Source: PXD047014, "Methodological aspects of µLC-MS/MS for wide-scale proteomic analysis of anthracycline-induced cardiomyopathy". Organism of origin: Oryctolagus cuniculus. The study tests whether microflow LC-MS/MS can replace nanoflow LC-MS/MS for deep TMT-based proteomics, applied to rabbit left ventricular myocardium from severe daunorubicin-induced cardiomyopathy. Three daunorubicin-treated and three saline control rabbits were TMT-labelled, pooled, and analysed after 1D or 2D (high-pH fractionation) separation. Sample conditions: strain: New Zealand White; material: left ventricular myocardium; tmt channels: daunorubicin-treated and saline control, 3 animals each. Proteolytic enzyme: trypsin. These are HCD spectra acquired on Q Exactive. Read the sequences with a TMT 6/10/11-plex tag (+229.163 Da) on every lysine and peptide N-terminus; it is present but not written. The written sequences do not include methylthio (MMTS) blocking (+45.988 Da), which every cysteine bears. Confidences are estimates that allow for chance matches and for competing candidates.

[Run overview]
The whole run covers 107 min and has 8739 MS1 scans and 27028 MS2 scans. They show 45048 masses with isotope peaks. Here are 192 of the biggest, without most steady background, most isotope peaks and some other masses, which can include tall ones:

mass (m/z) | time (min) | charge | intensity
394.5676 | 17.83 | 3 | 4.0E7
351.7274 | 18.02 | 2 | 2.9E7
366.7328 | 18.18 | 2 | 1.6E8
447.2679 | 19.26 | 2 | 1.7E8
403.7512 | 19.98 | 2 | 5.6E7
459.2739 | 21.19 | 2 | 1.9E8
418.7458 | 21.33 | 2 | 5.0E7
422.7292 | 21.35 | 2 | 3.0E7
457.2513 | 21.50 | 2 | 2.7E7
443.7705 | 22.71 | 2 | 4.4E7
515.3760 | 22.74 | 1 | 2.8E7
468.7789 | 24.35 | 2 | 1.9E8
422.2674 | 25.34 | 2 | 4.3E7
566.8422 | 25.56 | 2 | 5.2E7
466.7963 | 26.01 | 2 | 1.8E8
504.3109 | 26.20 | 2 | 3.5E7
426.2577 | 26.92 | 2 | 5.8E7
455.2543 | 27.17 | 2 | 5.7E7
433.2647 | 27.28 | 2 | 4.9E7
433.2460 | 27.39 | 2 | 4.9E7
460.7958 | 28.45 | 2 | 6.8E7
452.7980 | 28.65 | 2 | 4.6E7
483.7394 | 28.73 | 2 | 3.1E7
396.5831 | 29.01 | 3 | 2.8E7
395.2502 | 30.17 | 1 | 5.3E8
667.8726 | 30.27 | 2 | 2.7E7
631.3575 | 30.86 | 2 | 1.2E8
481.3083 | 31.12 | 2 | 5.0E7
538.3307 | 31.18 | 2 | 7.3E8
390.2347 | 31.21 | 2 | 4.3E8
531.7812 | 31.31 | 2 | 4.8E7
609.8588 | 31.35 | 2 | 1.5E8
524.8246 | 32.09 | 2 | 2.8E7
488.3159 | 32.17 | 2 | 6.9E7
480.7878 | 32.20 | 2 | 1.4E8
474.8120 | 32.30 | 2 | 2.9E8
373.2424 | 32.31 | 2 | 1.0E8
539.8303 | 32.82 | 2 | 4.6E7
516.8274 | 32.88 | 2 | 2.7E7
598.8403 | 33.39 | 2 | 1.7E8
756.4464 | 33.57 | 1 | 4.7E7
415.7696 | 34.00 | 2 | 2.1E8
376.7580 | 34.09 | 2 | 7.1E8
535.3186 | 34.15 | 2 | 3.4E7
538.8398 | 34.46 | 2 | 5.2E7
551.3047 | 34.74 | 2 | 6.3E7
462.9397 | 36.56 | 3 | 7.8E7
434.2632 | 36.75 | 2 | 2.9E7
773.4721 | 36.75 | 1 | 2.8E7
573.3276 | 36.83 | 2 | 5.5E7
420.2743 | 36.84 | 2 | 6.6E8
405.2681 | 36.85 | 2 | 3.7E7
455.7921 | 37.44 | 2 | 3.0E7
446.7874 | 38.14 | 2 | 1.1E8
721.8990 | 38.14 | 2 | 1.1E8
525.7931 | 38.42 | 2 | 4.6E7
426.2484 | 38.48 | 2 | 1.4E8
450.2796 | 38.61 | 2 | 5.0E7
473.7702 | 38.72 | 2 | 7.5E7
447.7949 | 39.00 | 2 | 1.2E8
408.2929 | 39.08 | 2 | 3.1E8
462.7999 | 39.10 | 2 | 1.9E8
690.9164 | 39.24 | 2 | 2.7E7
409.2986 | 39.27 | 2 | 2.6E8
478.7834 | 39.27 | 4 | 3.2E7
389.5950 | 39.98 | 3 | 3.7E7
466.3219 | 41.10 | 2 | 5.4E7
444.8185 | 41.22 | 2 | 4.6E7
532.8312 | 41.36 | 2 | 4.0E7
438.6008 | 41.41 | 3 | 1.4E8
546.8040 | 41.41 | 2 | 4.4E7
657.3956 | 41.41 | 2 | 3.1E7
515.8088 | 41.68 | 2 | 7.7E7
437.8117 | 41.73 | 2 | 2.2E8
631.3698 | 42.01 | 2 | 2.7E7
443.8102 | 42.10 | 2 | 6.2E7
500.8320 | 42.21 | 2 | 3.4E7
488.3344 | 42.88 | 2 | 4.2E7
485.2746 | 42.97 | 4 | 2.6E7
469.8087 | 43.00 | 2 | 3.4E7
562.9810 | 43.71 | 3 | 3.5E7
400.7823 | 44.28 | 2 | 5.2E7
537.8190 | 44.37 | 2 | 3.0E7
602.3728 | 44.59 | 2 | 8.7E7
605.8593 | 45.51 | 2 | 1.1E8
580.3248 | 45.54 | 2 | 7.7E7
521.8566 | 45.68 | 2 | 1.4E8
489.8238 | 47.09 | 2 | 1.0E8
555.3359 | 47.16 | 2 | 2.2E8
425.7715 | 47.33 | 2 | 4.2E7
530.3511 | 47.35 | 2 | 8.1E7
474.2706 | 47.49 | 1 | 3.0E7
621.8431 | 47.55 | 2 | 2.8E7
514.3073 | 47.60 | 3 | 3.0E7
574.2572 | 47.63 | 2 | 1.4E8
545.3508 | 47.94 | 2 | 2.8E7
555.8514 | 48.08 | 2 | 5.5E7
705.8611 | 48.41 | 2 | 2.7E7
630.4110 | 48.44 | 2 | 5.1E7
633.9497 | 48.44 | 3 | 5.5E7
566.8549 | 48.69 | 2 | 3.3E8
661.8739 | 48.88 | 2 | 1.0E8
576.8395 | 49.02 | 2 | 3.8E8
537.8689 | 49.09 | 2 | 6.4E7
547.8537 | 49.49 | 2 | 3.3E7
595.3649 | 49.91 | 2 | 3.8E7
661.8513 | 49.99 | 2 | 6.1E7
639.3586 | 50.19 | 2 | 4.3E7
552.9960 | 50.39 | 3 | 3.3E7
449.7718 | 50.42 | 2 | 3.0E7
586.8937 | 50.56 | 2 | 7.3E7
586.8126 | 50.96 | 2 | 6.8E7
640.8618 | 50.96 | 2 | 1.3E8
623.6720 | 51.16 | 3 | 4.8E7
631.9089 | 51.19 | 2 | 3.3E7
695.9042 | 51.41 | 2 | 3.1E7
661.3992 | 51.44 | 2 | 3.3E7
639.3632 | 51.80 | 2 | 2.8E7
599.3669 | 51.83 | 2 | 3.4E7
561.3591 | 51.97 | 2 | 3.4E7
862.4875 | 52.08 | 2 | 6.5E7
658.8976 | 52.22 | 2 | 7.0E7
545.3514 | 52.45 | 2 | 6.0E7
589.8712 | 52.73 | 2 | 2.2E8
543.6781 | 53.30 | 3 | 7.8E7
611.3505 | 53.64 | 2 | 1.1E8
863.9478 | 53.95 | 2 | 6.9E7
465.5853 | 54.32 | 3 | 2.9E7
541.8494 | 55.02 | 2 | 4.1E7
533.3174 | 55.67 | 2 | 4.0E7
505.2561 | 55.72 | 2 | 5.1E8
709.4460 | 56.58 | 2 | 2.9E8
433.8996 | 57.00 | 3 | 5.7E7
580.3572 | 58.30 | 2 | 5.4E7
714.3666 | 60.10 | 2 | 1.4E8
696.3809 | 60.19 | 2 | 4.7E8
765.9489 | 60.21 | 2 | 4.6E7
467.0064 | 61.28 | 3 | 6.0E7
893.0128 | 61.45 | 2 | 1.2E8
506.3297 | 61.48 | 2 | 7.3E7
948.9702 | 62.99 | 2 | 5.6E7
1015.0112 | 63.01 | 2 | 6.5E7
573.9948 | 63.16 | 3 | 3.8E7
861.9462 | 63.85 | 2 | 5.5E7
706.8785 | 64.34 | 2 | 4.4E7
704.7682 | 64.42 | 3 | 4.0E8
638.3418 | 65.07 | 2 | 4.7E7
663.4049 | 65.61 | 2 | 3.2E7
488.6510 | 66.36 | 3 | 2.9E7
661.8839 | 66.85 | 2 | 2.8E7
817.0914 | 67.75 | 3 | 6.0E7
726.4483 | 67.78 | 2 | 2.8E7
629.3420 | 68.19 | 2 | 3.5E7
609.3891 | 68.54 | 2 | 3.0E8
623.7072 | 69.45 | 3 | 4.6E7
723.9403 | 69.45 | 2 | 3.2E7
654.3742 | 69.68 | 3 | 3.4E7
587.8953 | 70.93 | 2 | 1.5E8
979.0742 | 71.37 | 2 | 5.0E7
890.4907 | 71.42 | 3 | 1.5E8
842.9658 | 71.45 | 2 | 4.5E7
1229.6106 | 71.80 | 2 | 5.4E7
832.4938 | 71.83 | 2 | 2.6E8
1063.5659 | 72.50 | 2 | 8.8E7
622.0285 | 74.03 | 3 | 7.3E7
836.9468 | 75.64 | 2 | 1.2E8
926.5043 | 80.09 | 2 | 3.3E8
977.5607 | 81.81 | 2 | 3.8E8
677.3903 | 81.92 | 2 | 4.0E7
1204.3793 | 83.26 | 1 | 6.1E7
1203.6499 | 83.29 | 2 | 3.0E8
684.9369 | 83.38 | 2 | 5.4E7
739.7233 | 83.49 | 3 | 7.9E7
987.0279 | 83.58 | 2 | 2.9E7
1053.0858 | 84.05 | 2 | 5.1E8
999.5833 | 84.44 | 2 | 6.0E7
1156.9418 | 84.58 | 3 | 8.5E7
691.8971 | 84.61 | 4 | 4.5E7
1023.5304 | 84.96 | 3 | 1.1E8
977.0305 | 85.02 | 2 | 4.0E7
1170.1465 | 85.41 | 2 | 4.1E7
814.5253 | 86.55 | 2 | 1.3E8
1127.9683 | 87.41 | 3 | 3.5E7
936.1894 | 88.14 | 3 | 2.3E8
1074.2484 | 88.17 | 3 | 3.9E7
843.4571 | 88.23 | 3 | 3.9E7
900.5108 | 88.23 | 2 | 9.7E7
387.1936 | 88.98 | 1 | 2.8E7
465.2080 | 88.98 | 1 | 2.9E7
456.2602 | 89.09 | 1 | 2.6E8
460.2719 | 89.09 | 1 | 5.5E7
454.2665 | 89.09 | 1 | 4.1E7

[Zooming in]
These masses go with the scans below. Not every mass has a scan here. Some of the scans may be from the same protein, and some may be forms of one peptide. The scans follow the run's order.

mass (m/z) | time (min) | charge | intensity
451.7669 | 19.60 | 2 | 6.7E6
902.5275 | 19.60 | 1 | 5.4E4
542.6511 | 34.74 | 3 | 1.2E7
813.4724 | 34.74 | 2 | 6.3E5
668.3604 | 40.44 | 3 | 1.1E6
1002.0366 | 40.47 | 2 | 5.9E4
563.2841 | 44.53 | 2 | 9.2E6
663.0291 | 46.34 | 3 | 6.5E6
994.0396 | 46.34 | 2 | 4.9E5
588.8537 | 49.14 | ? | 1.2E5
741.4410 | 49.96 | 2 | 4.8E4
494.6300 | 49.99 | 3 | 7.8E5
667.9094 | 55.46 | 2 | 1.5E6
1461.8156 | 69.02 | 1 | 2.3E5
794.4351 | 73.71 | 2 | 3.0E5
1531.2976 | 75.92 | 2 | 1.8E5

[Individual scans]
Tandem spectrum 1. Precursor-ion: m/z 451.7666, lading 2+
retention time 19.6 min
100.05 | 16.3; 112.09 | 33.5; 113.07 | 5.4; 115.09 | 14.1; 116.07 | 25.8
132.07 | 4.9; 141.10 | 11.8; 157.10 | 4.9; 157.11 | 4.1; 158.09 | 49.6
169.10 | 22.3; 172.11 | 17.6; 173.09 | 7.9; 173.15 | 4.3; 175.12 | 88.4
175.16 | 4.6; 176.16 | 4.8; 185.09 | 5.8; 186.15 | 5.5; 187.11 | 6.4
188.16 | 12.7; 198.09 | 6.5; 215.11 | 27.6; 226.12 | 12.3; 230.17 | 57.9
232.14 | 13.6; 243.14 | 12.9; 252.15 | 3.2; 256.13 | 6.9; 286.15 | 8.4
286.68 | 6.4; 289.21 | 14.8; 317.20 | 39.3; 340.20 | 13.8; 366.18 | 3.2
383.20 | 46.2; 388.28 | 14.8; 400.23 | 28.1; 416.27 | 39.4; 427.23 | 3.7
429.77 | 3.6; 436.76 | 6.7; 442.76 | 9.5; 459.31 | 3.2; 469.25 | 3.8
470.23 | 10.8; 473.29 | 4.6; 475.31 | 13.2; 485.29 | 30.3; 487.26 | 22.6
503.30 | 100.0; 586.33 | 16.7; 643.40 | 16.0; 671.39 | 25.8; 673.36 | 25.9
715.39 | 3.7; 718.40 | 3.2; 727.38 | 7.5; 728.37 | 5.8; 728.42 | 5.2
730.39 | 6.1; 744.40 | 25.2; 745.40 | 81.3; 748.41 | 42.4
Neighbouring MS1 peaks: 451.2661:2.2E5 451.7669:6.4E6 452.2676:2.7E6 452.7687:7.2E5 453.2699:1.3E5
Assigned peaks: b3 = 503.30; y1 = 175.12; intact tag = 230.17; y1-NH3 = 158.09; y4-NH3 = 383.20; b2 = 416.27; b1 = 317.20; immonium R-NH3 = 112.09; b3-H2O = 485.29; y4 = 400.23; y2-NH3 = 215.11; b5 = 671.39; y5 = 487.26; int PA = 169.10; y6 = 586.33; a5 = 643.40; a1 = 289.21; a2 = 388.28; y2 = 232.14; a3 = 475.31; int PAG = 226.12; int PA-CO = 141.10; y5-NH3 = 470.23; precursor-H2O^2 = 442.76; y3-NH3 = 286.15; int SPA = 256.13; int VS = 187.11; int SP = 185.09; b6 = 728.42; int SP-CO = 157.10; y1-H2O = 157.11; y5-H2O = 469.25
Shortlist:
1. SVSPAGR [0.98]
Source protein: Titin (titin, O97791)

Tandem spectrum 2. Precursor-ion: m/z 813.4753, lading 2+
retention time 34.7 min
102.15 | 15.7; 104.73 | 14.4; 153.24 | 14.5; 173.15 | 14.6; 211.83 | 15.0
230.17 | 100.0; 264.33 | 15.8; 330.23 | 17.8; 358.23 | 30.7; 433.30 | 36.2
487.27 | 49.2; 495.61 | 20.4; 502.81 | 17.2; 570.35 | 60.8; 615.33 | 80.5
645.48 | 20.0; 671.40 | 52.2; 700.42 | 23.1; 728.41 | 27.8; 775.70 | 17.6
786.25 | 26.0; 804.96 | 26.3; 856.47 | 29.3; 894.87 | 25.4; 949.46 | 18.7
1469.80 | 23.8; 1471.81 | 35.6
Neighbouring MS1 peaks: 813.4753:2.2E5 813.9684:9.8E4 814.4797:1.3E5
Assigned peaks: intact tag = 230.17; b3 = 615.33; y3 = 570.35; y4 = 671.40; b2 = 487.27; y2 = 433.30; b1 = 358.23; b5 = 856.47; b4 = 728.41; precursor-NH3^2 = 804.96; a4 = 700.42; a1 = 330.23
Shortlist:
1. QEQIQVTHGK [0.99]
Source protein: Titin (titin, O97791)

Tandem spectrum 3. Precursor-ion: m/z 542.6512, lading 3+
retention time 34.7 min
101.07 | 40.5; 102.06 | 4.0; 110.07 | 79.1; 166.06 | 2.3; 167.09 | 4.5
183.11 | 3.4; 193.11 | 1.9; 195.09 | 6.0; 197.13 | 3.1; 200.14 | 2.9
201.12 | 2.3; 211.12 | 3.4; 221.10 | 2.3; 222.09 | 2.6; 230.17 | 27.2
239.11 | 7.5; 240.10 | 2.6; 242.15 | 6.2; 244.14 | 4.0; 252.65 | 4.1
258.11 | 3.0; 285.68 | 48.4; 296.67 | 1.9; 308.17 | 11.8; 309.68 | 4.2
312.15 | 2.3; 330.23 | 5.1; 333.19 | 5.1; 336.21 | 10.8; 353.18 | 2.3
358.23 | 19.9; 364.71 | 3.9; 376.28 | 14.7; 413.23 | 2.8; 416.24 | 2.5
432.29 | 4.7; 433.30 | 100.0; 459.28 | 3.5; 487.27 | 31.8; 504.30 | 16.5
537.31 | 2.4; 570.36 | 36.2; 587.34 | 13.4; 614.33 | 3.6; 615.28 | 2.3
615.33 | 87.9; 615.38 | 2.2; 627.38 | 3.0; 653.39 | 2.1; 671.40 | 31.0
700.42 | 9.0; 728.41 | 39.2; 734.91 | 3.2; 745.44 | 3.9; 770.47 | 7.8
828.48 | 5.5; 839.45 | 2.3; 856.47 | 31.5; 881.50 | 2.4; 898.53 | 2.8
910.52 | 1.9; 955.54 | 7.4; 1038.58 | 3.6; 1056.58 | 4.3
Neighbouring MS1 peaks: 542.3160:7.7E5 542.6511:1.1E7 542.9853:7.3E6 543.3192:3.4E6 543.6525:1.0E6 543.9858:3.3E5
Same neutral mass as scan 2, at another charge and at about the same time. The peaks in common include that scan's b1, b2, b3, b4, b5, y2, y3 and y4.
Assigned peaks: y2 = 433.30; b3 = 615.33; immonium H = 110.07; y3^2 = 285.68; immonium Q = 101.07; b4 = 728.41; y3 = 570.36; b2 = 487.27; b5 = 856.47; y4 = 671.40; intact tag = 230.17; b1 = 358.23; y1 = 376.28; a3 = 587.34; y4^2 = 336.21; a4 = 700.42; y5 = 770.47; int TH = 239.11; b6 = 955.54; int QI = 242.15; int HG = 195.09; a5 = 828.48; a1 = 330.23; int HG-CO = 167.09; b7 = 1056.58; immonium E = 102.06; b7-H2O = 1038.58; a2 = 459.28; int TH-CO = 211.12; int VT-H2O = 183.11; int EQ = 258.11; y6 = 898.53; int EQ-H2O = 240.10; y6-NH3 = 881.50; int VT = 201.12; b5-NH3 = 839.45; int TH-H2O = 221.10; y4-H2O = 653.39
Shortlist:
1. QEQIQVTHGK [0.99]
Source protein: Titin (titin, O97791)

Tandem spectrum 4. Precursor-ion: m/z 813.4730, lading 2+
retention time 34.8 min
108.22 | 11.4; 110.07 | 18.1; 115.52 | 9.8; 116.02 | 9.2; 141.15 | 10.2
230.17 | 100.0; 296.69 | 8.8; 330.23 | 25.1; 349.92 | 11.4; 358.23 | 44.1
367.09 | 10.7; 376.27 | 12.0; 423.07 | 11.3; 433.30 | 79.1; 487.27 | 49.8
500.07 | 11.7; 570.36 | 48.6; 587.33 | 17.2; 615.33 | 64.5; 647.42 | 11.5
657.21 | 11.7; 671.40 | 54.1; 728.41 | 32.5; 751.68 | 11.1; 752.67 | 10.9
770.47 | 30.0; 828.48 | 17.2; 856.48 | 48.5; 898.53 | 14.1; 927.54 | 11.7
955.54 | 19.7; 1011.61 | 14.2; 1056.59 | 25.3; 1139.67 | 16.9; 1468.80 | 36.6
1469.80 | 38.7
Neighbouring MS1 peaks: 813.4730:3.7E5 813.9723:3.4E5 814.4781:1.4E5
Same neutral mass as scan 3, in a different charge state and at about the same time. Recurring here: that scan's b6, b7, y1, y2, y3, y4, y5 and y6.
Assigned peaks: intact tag = 230.17; y2 = 433.30; b3 = 615.33; y4 = 671.40; b2 = 487.27; y3 = 570.36; b5 = 856.48; b1 = 358.23; b4 = 728.41; y5 = 770.47; b7 = 1056.59; a1 = 330.23; b6 = 955.54; immonium H = 110.07; a3 = 587.33; a5 = 828.48; y8 = 1139.67; y7 = 1011.61; y6 = 898.53; y1 = 376.27
Shortlist:
1. QEQIQVTHGK [0.99]
Source protein: Titin (titin, O97791)

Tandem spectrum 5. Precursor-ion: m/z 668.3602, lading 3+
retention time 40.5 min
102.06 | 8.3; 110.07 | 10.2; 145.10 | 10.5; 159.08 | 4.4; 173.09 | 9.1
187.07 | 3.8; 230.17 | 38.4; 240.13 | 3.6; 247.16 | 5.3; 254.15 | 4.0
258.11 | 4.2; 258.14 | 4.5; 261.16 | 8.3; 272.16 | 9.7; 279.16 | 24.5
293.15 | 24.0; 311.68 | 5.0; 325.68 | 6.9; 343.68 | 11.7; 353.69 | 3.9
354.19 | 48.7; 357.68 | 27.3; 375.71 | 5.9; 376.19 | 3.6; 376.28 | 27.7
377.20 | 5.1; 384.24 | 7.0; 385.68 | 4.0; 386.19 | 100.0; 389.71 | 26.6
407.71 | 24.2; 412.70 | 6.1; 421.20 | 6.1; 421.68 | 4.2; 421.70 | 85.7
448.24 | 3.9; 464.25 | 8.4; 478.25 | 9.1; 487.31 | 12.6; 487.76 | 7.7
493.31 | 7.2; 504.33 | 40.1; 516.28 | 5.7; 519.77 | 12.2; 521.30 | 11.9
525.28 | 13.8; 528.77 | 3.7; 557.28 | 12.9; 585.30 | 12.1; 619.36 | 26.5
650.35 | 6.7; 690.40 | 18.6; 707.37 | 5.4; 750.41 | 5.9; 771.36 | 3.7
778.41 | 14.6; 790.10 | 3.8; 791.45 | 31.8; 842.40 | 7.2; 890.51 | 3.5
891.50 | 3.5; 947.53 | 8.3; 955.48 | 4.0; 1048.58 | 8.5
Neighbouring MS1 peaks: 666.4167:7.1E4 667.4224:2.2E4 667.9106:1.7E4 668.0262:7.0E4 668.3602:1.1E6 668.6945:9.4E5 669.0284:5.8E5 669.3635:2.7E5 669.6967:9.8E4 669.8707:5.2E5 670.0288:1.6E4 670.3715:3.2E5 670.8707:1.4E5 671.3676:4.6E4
Assigned peaks: b5^2 = 386.19; b6^2 = 421.70; y2 = 504.33; intact tag = 230.17; y5 = 791.45; y1 = 376.28; b4^2 = 357.68; y3 = 619.36; b3^2 = 293.15; y4 = 690.40; b6-CH4SO = 778.41; b9^2 = 557.28; y2-NH3 = 487.31; b8-H2O^2 = 519.77; b3 = 585.30; b3-CH4SO = 521.30; int TA-CO = 145.10; immonium H = 110.07; int LTG = 272.16; b7^2 = 478.25; int TA = 173.09; y8 = 1048.58; immonium E = 102.06; y7 = 947.53; b6 = 842.40; b2-CH4SO = 384.24; b4-CH4SO = 650.35; b6-H2O^2 = 412.70; b5-CH4SO = 707.37; b1 = 377.20; int TGV = 258.14; int TG = 159.08; int EGA = 258.11; int LTG-H2O = 254.15; b7 = 955.48; b2 = 448.24; int EG = 187.07; b8^2 = 528.77; b5 = 771.36; int TGV-H2O = 240.13; y6 = 890.51
Shortlist:
1. M[+15.9949]AHEGALTGVTADQK [0.99]
Source protein: Titin (titin, O97791)

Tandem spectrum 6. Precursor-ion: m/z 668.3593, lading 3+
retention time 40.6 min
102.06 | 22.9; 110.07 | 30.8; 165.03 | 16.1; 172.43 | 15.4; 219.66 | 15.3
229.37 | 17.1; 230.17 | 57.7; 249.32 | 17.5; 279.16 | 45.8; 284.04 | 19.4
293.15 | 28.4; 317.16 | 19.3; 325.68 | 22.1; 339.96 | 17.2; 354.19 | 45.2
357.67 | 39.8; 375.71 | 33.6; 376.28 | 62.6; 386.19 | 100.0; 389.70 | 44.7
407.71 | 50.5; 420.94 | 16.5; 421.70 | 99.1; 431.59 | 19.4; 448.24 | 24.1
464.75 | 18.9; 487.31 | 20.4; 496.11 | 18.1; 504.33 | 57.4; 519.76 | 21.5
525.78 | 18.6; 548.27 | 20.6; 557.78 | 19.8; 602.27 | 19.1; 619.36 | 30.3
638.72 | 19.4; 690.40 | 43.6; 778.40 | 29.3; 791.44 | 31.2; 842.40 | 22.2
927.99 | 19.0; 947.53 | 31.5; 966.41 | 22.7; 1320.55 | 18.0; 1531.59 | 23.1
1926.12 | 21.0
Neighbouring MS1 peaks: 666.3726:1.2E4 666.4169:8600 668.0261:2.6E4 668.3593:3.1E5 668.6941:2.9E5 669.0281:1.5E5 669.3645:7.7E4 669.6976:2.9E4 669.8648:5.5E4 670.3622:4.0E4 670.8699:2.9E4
Same precursor as scan 5 and at about the same time. The peaks in common include scan 5's b6, b6^2, y1, y2, y3, y4, y5 and y7.
Assigned peaks: b5^2 = 386.19; b6^2 = 421.70; y1 = 376.28; intact tag = 230.17; y2 = 504.33; y4 = 690.40; b4^2 = 357.67; y7 = 947.53; y5 = 791.44; immonium H = 110.07; y3 = 619.36; b6-CH4SO = 778.40; b3^2 = 293.15; b2 = 448.24; immonium E = 102.06; b6 = 842.40; b8-H2O^2 = 519.76; b9-H2O^2 = 548.27; y2-NH3 = 487.31
Shortlist:
1. M[+15.9949]AHEGALTGVTADQK [0.99]
Source protein: Titin (titin, O97791)

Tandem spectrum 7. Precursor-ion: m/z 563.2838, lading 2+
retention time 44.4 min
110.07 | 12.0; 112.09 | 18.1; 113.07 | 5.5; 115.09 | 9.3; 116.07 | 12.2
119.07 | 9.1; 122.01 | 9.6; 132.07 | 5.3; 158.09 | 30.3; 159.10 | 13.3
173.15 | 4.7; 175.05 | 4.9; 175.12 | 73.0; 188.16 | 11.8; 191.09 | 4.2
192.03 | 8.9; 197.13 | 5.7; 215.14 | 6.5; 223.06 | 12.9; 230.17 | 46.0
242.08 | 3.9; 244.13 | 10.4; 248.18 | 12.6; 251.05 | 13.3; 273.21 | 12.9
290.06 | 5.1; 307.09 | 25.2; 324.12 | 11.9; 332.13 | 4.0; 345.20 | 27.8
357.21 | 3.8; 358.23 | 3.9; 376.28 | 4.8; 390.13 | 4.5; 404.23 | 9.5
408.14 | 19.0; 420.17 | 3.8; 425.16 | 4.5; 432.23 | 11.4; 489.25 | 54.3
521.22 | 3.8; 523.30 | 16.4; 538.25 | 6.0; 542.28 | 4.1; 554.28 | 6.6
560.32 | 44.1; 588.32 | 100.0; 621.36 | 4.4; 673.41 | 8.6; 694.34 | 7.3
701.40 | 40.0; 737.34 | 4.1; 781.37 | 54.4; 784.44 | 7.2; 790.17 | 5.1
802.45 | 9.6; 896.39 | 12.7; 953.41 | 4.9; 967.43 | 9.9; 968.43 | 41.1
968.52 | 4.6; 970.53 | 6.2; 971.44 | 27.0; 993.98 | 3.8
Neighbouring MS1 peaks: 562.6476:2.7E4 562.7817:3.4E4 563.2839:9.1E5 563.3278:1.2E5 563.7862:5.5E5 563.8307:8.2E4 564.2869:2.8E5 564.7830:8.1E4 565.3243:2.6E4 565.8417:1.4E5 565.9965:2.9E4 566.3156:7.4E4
Assigned peaks: b4 = 588.32; y1 = 175.12; y7 = 781.37; b3 = 489.25; intact tag = 230.17; a4 = 560.32; b5 = 701.40; y1-NH3 = 158.09; b1 = 345.20; y2-NH3 = 307.09; y3-NH3 = 408.14; immonium R-NH3 = 112.09; int TC = 251.05; int TC-CO = 223.06; y2 = 324.12; b2 = 432.23; int SGV = 244.13; b6 = 802.45; a2 = 404.23; a5 = 673.41; y6 = 694.34; b6-H2O = 784.44; precursor-H2O^2 = 554.28; int IT = 215.14; y4 = 538.25; int IT-H2O = 197.13; y3 = 425.16; y4-NH3 = 521.22; int SGVI = 357.21
Shortlist:
1. DSGVITCR [0.99]
Source protein: Titin (titin, O97791)

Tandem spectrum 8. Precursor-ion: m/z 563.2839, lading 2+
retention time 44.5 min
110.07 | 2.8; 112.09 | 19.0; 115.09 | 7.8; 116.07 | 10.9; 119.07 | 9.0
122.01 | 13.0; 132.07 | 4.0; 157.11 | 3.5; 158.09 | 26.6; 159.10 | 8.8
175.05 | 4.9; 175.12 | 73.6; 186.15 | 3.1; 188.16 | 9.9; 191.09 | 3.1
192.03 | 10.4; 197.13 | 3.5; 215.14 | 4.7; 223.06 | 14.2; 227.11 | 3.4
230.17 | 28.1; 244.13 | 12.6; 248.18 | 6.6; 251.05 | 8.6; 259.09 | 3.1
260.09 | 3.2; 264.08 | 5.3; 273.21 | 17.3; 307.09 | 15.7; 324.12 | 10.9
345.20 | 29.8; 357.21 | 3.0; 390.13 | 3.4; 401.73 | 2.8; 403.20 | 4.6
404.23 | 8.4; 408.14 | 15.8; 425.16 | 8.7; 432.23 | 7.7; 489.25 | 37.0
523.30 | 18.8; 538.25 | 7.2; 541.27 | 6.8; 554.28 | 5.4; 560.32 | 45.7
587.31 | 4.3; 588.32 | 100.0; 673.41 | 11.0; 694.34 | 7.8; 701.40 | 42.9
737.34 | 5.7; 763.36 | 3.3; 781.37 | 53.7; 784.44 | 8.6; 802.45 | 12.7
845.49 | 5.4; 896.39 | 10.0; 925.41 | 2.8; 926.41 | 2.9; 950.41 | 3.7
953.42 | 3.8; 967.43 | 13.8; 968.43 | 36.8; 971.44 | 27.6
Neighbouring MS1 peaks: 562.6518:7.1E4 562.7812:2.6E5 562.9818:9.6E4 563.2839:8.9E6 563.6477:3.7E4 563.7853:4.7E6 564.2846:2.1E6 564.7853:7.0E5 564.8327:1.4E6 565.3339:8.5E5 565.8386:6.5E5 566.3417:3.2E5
Same precursor as scan 7 and at about the same time. The peaks in common include that scan's b5, b6, y1, y2, y3, y4, y6 and y7.
Assigned peaks: b4 = 588.32; y1 = 175.12; y7 = 781.37; a4 = 560.32; b5 = 701.40; b3 = 489.25; b1 = 345.20; intact tag = 230.17; y1-NH3 = 158.09; immonium R-NH3 = 112.09; y3-NH3 = 408.14; y2-NH3 = 307.09; int TC-CO = 223.06; b6 = 802.45; int SGV = 244.13; a5 = 673.41; y2 = 324.12; y3 = 425.16; int TC = 251.05; b6-H2O = 784.44; a2 = 404.23; y6 = 694.34; b2 = 432.23; y4 = 538.25; precursor-H2O^2 = 554.28; int IT = 215.14; int IT-H2O = 197.13; y1-H2O = 157.11; y7-H2O = 763.36; int SGVI = 357.21
Shortlist:
1. DSGVITCR [0.99]
Source protein: Titin (titin, O97791)

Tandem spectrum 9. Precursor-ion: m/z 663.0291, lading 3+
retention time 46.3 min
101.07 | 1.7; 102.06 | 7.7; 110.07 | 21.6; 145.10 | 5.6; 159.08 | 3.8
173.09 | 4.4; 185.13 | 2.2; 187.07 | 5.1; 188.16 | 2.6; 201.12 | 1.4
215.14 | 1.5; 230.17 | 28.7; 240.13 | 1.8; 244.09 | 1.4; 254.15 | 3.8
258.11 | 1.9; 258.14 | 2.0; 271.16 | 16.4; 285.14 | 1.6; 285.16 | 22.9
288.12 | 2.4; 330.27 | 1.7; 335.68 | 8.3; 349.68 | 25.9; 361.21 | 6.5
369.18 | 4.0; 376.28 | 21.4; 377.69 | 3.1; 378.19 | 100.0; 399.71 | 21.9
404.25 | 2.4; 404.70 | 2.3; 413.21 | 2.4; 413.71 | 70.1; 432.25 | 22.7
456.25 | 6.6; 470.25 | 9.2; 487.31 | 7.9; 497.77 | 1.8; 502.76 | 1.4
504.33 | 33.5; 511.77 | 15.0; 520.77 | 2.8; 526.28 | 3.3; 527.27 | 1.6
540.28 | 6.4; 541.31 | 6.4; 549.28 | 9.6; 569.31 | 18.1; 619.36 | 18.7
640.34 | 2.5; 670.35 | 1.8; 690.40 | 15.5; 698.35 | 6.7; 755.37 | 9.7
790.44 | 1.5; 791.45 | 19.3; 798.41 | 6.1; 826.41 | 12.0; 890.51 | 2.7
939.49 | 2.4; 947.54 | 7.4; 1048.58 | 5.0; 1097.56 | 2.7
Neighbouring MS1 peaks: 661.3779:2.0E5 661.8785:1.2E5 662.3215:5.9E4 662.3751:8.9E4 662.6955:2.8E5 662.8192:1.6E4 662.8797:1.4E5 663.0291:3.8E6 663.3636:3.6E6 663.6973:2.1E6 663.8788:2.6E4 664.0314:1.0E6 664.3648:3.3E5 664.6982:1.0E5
Relative to scan 6, the neutral mass is about 15.99 Da lighter. The peaks in common include scan 6's y1, y2, y3, y4, y5 and y7. Moved by the same mass, divided by the ion's charge: that scan's b2 to 432.25, b3^2 to 285.16, b4^2 to 349.68, b5^2 to 378.19, b6 to 826.41.
Assigned peaks: b5^2 = 378.19; b6^2 = 413.71; y2 = 504.33; intact tag = 230.17; b4^2 = 349.68; b3^2 = 285.16; b2 = 432.25; immonium H = 110.07; y1 = 376.28; y5 = 791.45; y3 = 619.36; b3 = 569.31; y4 = 690.40; b8-H2O^2 = 511.77; b6 = 826.41; b5 = 755.37; b9^2 = 549.28; b7^2 = 470.25; y2-NH3 = 487.31; immonium E = 102.06; y7 = 947.54; b4 = 698.35; b1 = 361.21; b9-H2O^2 = 540.28; a3 = 541.31; a6 = 798.41; int TA-CO = 145.10; int EG = 187.07; y8 = 1048.58; int TA = 173.09; b5-H2O^2 = 369.18; int TG = 159.08; b8^2 = 520.77; y6 = 890.51; b9 = 1097.56; b11-H2O^2 = 640.34; int TAD = 288.12; a2 = 404.25; b7 = 939.49; b6-H2O^2 = 404.70; int AL = 185.13; int TGV = 258.14; int EGA = 258.11; a4 = 670.35; int TGV-H2O = 240.13; immonium Q = 101.07; int LT = 215.14; int VT = 201.12; int DQ = 244.09
Shortlist:
1. MAHEGALTGVTADQK [0.99]
Source protein: Titin (titin, O97791)

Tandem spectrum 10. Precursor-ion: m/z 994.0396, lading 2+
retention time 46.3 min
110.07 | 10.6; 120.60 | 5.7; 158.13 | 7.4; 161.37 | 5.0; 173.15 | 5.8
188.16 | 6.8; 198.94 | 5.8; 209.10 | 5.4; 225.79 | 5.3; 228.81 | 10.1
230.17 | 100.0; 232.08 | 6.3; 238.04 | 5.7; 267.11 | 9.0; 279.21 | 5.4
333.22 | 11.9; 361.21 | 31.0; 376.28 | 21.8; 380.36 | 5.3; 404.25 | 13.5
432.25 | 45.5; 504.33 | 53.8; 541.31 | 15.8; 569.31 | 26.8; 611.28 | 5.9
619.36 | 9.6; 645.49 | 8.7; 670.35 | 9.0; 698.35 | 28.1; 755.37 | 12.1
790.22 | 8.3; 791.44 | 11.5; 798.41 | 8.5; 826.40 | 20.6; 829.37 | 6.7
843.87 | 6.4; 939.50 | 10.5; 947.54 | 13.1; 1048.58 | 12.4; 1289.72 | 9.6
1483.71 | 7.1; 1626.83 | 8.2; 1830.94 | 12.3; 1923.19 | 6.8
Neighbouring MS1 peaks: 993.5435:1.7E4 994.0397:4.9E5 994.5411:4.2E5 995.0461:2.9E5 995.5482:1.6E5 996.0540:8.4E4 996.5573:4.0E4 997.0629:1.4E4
Same neutral mass as scan 9, in a different charge state and at about the same time. The peaks in common include scan 9's b6, b7, y1, y2, y3, y5, y7 and y8.
Assigned peaks: intact tag = 230.17; y2 = 504.33; b2 = 432.25; b1 = 361.21; b4 = 698.35; b3 = 569.31; y1 = 376.28; b6 = 826.40; a3 = 541.31; a2 = 404.25; y7 = 947.54; y8 = 1048.58; b5 = 755.37; a1 = 333.22; y5 = 791.44; immonium H = 110.07; b7 = 939.50; y11 = 1289.72; y3 = 619.36; a4 = 670.35; int HE = 267.11; a6 = 798.41; int AH = 209.10
Shortlist:
1. MAHEGALTGVTADQK [0.99]
Source protein: Titin (titin, O97791)

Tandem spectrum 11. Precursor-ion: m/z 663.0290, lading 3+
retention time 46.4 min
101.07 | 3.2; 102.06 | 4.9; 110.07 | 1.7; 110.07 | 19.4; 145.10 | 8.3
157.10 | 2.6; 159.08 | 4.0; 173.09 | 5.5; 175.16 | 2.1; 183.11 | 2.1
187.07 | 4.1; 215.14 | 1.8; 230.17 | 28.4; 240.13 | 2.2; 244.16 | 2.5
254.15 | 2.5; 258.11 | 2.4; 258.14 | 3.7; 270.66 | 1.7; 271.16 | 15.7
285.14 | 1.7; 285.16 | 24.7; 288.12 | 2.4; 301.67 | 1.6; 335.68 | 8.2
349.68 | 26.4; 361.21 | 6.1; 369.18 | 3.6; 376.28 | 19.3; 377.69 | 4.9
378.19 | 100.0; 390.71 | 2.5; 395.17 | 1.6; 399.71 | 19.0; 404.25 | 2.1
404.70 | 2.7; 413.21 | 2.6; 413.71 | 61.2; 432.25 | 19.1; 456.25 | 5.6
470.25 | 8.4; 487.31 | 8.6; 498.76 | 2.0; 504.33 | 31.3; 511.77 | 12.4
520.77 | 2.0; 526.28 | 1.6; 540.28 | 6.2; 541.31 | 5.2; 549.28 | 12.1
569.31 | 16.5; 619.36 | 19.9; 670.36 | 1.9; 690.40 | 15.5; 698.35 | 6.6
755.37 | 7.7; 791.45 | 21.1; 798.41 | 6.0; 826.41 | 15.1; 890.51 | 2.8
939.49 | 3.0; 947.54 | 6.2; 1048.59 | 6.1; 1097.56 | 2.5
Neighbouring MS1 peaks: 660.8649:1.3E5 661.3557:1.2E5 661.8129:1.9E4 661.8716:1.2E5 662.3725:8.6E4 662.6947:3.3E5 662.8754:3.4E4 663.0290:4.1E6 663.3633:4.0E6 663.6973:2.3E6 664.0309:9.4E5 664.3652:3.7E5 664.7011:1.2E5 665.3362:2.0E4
The same precursor as scan 9 and at about the same time. The peaks in common include that scan's y1, y2, y3, y4, y5, y6, y7 and y8.
Assigned peaks: b5^2 = 378.19; b6^2 = 413.71; y2 = 504.33; intact tag = 230.17; b4^2 = 349.68; b3^2 = 285.16; y5 = 791.45; y3 = 619.36; immonium H = 110.07; y1 = 376.28; b2 = 432.25; b3 = 569.31; y4 = 690.40; b6 = 826.41; b8-H2O^2 = 511.77; b9^2 = 549.28; y2-NH3 = 487.31; b7^2 = 470.25; int TA-CO = 145.10; b5 = 755.37; b4 = 698.35; b9-H2O^2 = 540.28; y7 = 947.54; y8 = 1048.59; b1 = 361.21; a6 = 798.41; int TA = 173.09; a3 = 541.31; immonium E = 102.06; int EG = 187.07; int TG = 159.08; int TGV = 258.14; b5-H2O^2 = 369.18; immonium Q = 101.07; b7 = 939.49; y6 = 890.51; b6-H2O^2 = 404.70; int GV = 157.10; b9 = 1097.56; y2-NH3^2 = 244.16; int EGA = 258.11; int TAD = 288.12; int TGV-H2O = 240.13; a2 = 404.25; b8^2 = 520.77; a4 = 670.36; int LT = 215.14; int AHEG = 395.17; y3-NH3^2 = 301.67
Shortlist:
1. MAHEGALTGVTADQK [0.99]
Source protein: Titin (titin, O97791)

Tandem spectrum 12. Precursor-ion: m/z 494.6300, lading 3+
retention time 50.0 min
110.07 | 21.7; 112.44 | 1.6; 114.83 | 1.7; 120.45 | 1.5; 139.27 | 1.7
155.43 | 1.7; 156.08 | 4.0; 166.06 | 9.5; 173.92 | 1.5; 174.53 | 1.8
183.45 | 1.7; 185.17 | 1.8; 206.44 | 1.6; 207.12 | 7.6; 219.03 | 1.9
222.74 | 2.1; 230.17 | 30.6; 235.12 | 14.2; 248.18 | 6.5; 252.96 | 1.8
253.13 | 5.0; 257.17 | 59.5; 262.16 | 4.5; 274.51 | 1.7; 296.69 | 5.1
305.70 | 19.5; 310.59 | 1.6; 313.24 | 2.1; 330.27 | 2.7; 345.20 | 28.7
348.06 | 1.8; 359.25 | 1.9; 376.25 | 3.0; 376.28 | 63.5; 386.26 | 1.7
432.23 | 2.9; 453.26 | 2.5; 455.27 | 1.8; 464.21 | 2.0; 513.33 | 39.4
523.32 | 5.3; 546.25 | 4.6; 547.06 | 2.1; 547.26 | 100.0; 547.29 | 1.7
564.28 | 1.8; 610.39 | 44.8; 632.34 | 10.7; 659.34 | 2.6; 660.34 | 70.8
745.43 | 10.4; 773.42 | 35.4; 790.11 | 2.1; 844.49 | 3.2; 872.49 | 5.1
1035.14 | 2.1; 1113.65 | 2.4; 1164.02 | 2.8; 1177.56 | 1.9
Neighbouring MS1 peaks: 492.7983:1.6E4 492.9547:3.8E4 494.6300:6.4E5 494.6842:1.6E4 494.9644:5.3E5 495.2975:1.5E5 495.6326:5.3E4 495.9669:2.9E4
Assigned peaks: b3 = 547.26; b4 = 660.34; y1 = 376.28; y2^2 = 257.17; y3 = 610.39; y2 = 513.33; b5 = 773.42; intact tag = 230.17; b1 = 345.20; immonium H = 110.07; y3^2 = 305.70; int PH = 235.12; a4 = 632.34; a5 = 745.43; int PH-CO = 207.12; b6 = 872.49; a6 = 844.49; b2 = 432.23; y1-NH3 = 359.25
Shortlist:
1. N[+0.9840]SDIIVPHK [0.99]
Source protein: Titin (titin, O97791)

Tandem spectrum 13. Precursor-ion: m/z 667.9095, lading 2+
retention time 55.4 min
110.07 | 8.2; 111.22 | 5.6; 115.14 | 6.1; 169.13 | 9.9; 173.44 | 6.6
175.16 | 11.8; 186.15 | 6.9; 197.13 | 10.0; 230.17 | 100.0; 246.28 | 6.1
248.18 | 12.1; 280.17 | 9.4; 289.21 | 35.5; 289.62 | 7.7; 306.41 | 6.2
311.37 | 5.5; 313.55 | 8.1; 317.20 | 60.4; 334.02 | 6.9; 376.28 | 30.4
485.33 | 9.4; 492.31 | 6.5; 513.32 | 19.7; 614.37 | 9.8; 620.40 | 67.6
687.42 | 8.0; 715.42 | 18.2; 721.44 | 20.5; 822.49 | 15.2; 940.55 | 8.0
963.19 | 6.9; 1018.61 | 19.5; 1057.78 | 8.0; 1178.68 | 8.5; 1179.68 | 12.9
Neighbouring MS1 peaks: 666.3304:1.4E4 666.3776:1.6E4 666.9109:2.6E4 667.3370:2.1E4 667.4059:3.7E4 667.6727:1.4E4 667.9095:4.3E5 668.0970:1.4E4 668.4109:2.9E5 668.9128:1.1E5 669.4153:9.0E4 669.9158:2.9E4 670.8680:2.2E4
Assigned peaks: intact tag = 230.17; y3 = 620.40; b1 = 317.20; a1 = 289.21; y1 = 376.28; y4 = 721.44; b3 = 513.32; y7 = 1018.61; b5 = 715.42; y5 = 822.49; int PV = 197.13; int PV-CO = 169.13; b4 = 614.37; a3 = 485.33; a5 = 687.42
Shortlist:
1. SPVTTPFK [0.95]
Source protein: LIM and calponin homology domains 1 (LIMCH1, G1T9Q0)

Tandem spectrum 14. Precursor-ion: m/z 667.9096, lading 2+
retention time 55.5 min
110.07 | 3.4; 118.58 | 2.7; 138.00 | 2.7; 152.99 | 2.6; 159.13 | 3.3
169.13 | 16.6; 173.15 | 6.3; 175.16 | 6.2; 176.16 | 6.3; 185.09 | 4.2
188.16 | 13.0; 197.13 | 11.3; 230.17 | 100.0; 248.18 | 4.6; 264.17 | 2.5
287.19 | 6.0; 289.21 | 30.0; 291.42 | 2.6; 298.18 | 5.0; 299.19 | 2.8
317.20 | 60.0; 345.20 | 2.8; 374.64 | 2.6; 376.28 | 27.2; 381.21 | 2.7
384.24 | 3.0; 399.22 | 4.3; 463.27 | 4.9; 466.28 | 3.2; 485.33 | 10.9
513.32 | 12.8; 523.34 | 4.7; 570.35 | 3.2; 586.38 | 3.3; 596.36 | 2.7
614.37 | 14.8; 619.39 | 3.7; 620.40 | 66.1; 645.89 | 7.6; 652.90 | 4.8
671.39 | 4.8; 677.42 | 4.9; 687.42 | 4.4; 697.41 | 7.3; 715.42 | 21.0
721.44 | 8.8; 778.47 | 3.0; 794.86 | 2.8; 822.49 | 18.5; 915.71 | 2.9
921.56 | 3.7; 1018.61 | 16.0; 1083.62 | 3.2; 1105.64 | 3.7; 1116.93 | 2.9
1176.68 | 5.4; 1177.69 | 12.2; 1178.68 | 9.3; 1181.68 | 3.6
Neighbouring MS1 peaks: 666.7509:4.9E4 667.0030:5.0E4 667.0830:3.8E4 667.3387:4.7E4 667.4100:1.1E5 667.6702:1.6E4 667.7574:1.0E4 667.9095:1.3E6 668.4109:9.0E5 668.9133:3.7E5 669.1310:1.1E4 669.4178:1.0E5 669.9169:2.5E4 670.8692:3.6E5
The same precursor as scan 13 and at about the same time. Recurring here: that scan's b3, b4, b5, y1, y3, y4, y5 and y7.
Assigned peaks: intact tag = 230.17; y3 = 620.40; b1 = 317.20; a1 = 289.21; y1 = 376.28; b5 = 715.42; y5 = 822.49; int PV-CO = 169.13; y7 = 1018.61; b4 = 614.37; b3 = 513.32; int PV = 197.13; a3 = 485.33; y4 = 721.44; b5-H2O = 697.41; int PVT = 298.18; y2 = 523.34; a5 = 687.42; int PVTT = 399.22; y6 = 921.56; a4 = 586.38; b4-H2O = 596.36
Shortlist:
1. SPVTTPFK [0.99]
Source protein: LIM and calponin homology domains 1 (LIMCH1, G1T9Q0)

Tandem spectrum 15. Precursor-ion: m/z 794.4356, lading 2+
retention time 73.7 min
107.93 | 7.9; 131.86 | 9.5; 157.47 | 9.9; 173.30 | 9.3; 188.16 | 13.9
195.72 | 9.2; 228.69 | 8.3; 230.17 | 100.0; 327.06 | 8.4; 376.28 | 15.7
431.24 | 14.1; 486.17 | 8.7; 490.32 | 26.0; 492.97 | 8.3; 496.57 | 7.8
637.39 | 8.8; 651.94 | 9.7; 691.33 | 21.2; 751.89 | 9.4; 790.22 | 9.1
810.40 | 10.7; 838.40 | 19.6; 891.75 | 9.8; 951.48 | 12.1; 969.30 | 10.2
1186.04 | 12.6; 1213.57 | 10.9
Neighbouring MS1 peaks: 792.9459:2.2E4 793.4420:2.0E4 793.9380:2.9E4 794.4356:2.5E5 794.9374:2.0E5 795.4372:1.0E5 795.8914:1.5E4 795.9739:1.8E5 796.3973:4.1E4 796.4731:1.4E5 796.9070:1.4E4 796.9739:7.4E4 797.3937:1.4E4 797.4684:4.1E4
Assigned peaks: intact tag = 230.17; y2 = 490.32; b4 = 691.33; b5 = 838.40; y1 = 376.28; b2 = 431.24; b6 = 951.48; a5 = 810.40; y3 = 637.39
Shortlist:
1. SNMEFLFNK [0.99]
Source protein: Dolichyl-diphosphooligosaccharide--protein glycosyltransferase subunit MAGT1 (MAGT1, G1SCT9)

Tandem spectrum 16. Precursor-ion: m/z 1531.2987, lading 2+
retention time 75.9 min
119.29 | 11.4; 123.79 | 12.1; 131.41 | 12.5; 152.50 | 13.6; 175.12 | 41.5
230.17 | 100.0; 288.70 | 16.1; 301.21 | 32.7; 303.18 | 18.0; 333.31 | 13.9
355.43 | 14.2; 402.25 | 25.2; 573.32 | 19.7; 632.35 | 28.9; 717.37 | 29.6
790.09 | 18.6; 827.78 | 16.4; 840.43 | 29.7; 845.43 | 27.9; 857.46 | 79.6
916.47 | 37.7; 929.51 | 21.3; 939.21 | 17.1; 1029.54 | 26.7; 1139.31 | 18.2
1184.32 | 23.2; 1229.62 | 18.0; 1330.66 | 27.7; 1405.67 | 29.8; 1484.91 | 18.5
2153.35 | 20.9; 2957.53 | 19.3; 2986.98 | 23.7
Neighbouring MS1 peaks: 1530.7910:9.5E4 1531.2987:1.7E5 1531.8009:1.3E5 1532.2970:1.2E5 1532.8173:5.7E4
Assigned peaks: intact tag = 230.17; y7 = 857.46; y1 = 175.12; b8 = 916.47; b1 = 301.21; b13 = 1405.67; y7-NH3 = 840.43; b6 = 717.37; b7 = 845.43; y9 = 1029.54; b2 = 402.25; b4 = 573.32; y11 = 1229.62; y2 = 303.18
Shortlist:
1. ATNGSGQATSTAELLVTAETAPPNFVQR isolated at M+1 [0.90]
Source protein: Titin (titin, O97791)

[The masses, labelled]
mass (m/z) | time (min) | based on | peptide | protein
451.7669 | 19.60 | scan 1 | SVSPAGR | titin
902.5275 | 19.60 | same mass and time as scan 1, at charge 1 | SVSPAGR | titin
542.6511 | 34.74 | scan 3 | QEQIQVTHGK | titin
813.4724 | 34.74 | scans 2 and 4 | QEQIQVTHGK | titin
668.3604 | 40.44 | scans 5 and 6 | M[+15.9949]AHEGALTGVTADQK | titin
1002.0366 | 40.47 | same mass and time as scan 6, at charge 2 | M[+15.9949]AHEGALTGVTADQK | titin
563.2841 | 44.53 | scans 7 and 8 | DSGVITCR | titin
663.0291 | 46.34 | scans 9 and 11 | MAHEGALTGVTADQK | titin
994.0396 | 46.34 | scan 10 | MAHEGALTGVTADQK | titin
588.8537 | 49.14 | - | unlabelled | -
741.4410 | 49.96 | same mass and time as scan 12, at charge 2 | N[+0.9840]SDIIVPHK | titin
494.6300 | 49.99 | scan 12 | N[+0.9840]SDIIVPHK | titin
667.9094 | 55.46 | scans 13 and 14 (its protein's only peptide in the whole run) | SPVTTPFK | LIMCH1 (rests on one peptide)
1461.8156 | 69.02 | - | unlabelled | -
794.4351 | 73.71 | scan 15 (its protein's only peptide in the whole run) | SNMEFLFNK | MAGT1 (rests on one peptide)
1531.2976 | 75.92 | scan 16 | ATNGSGQATSTAELLVTAETAPPNFVQR isolated at M+1 | titin

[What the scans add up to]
- Scans 1, 2, 3, 4, 5, 6, 7, 8, 9, 10, 11, 12 and 16: 6 peptides of Titin (titin, O97791). These scans cover residues 82-109, 306-312, 641-650, 1539-1547, 1718-1725 and 1769-1783 of its 2000 residues.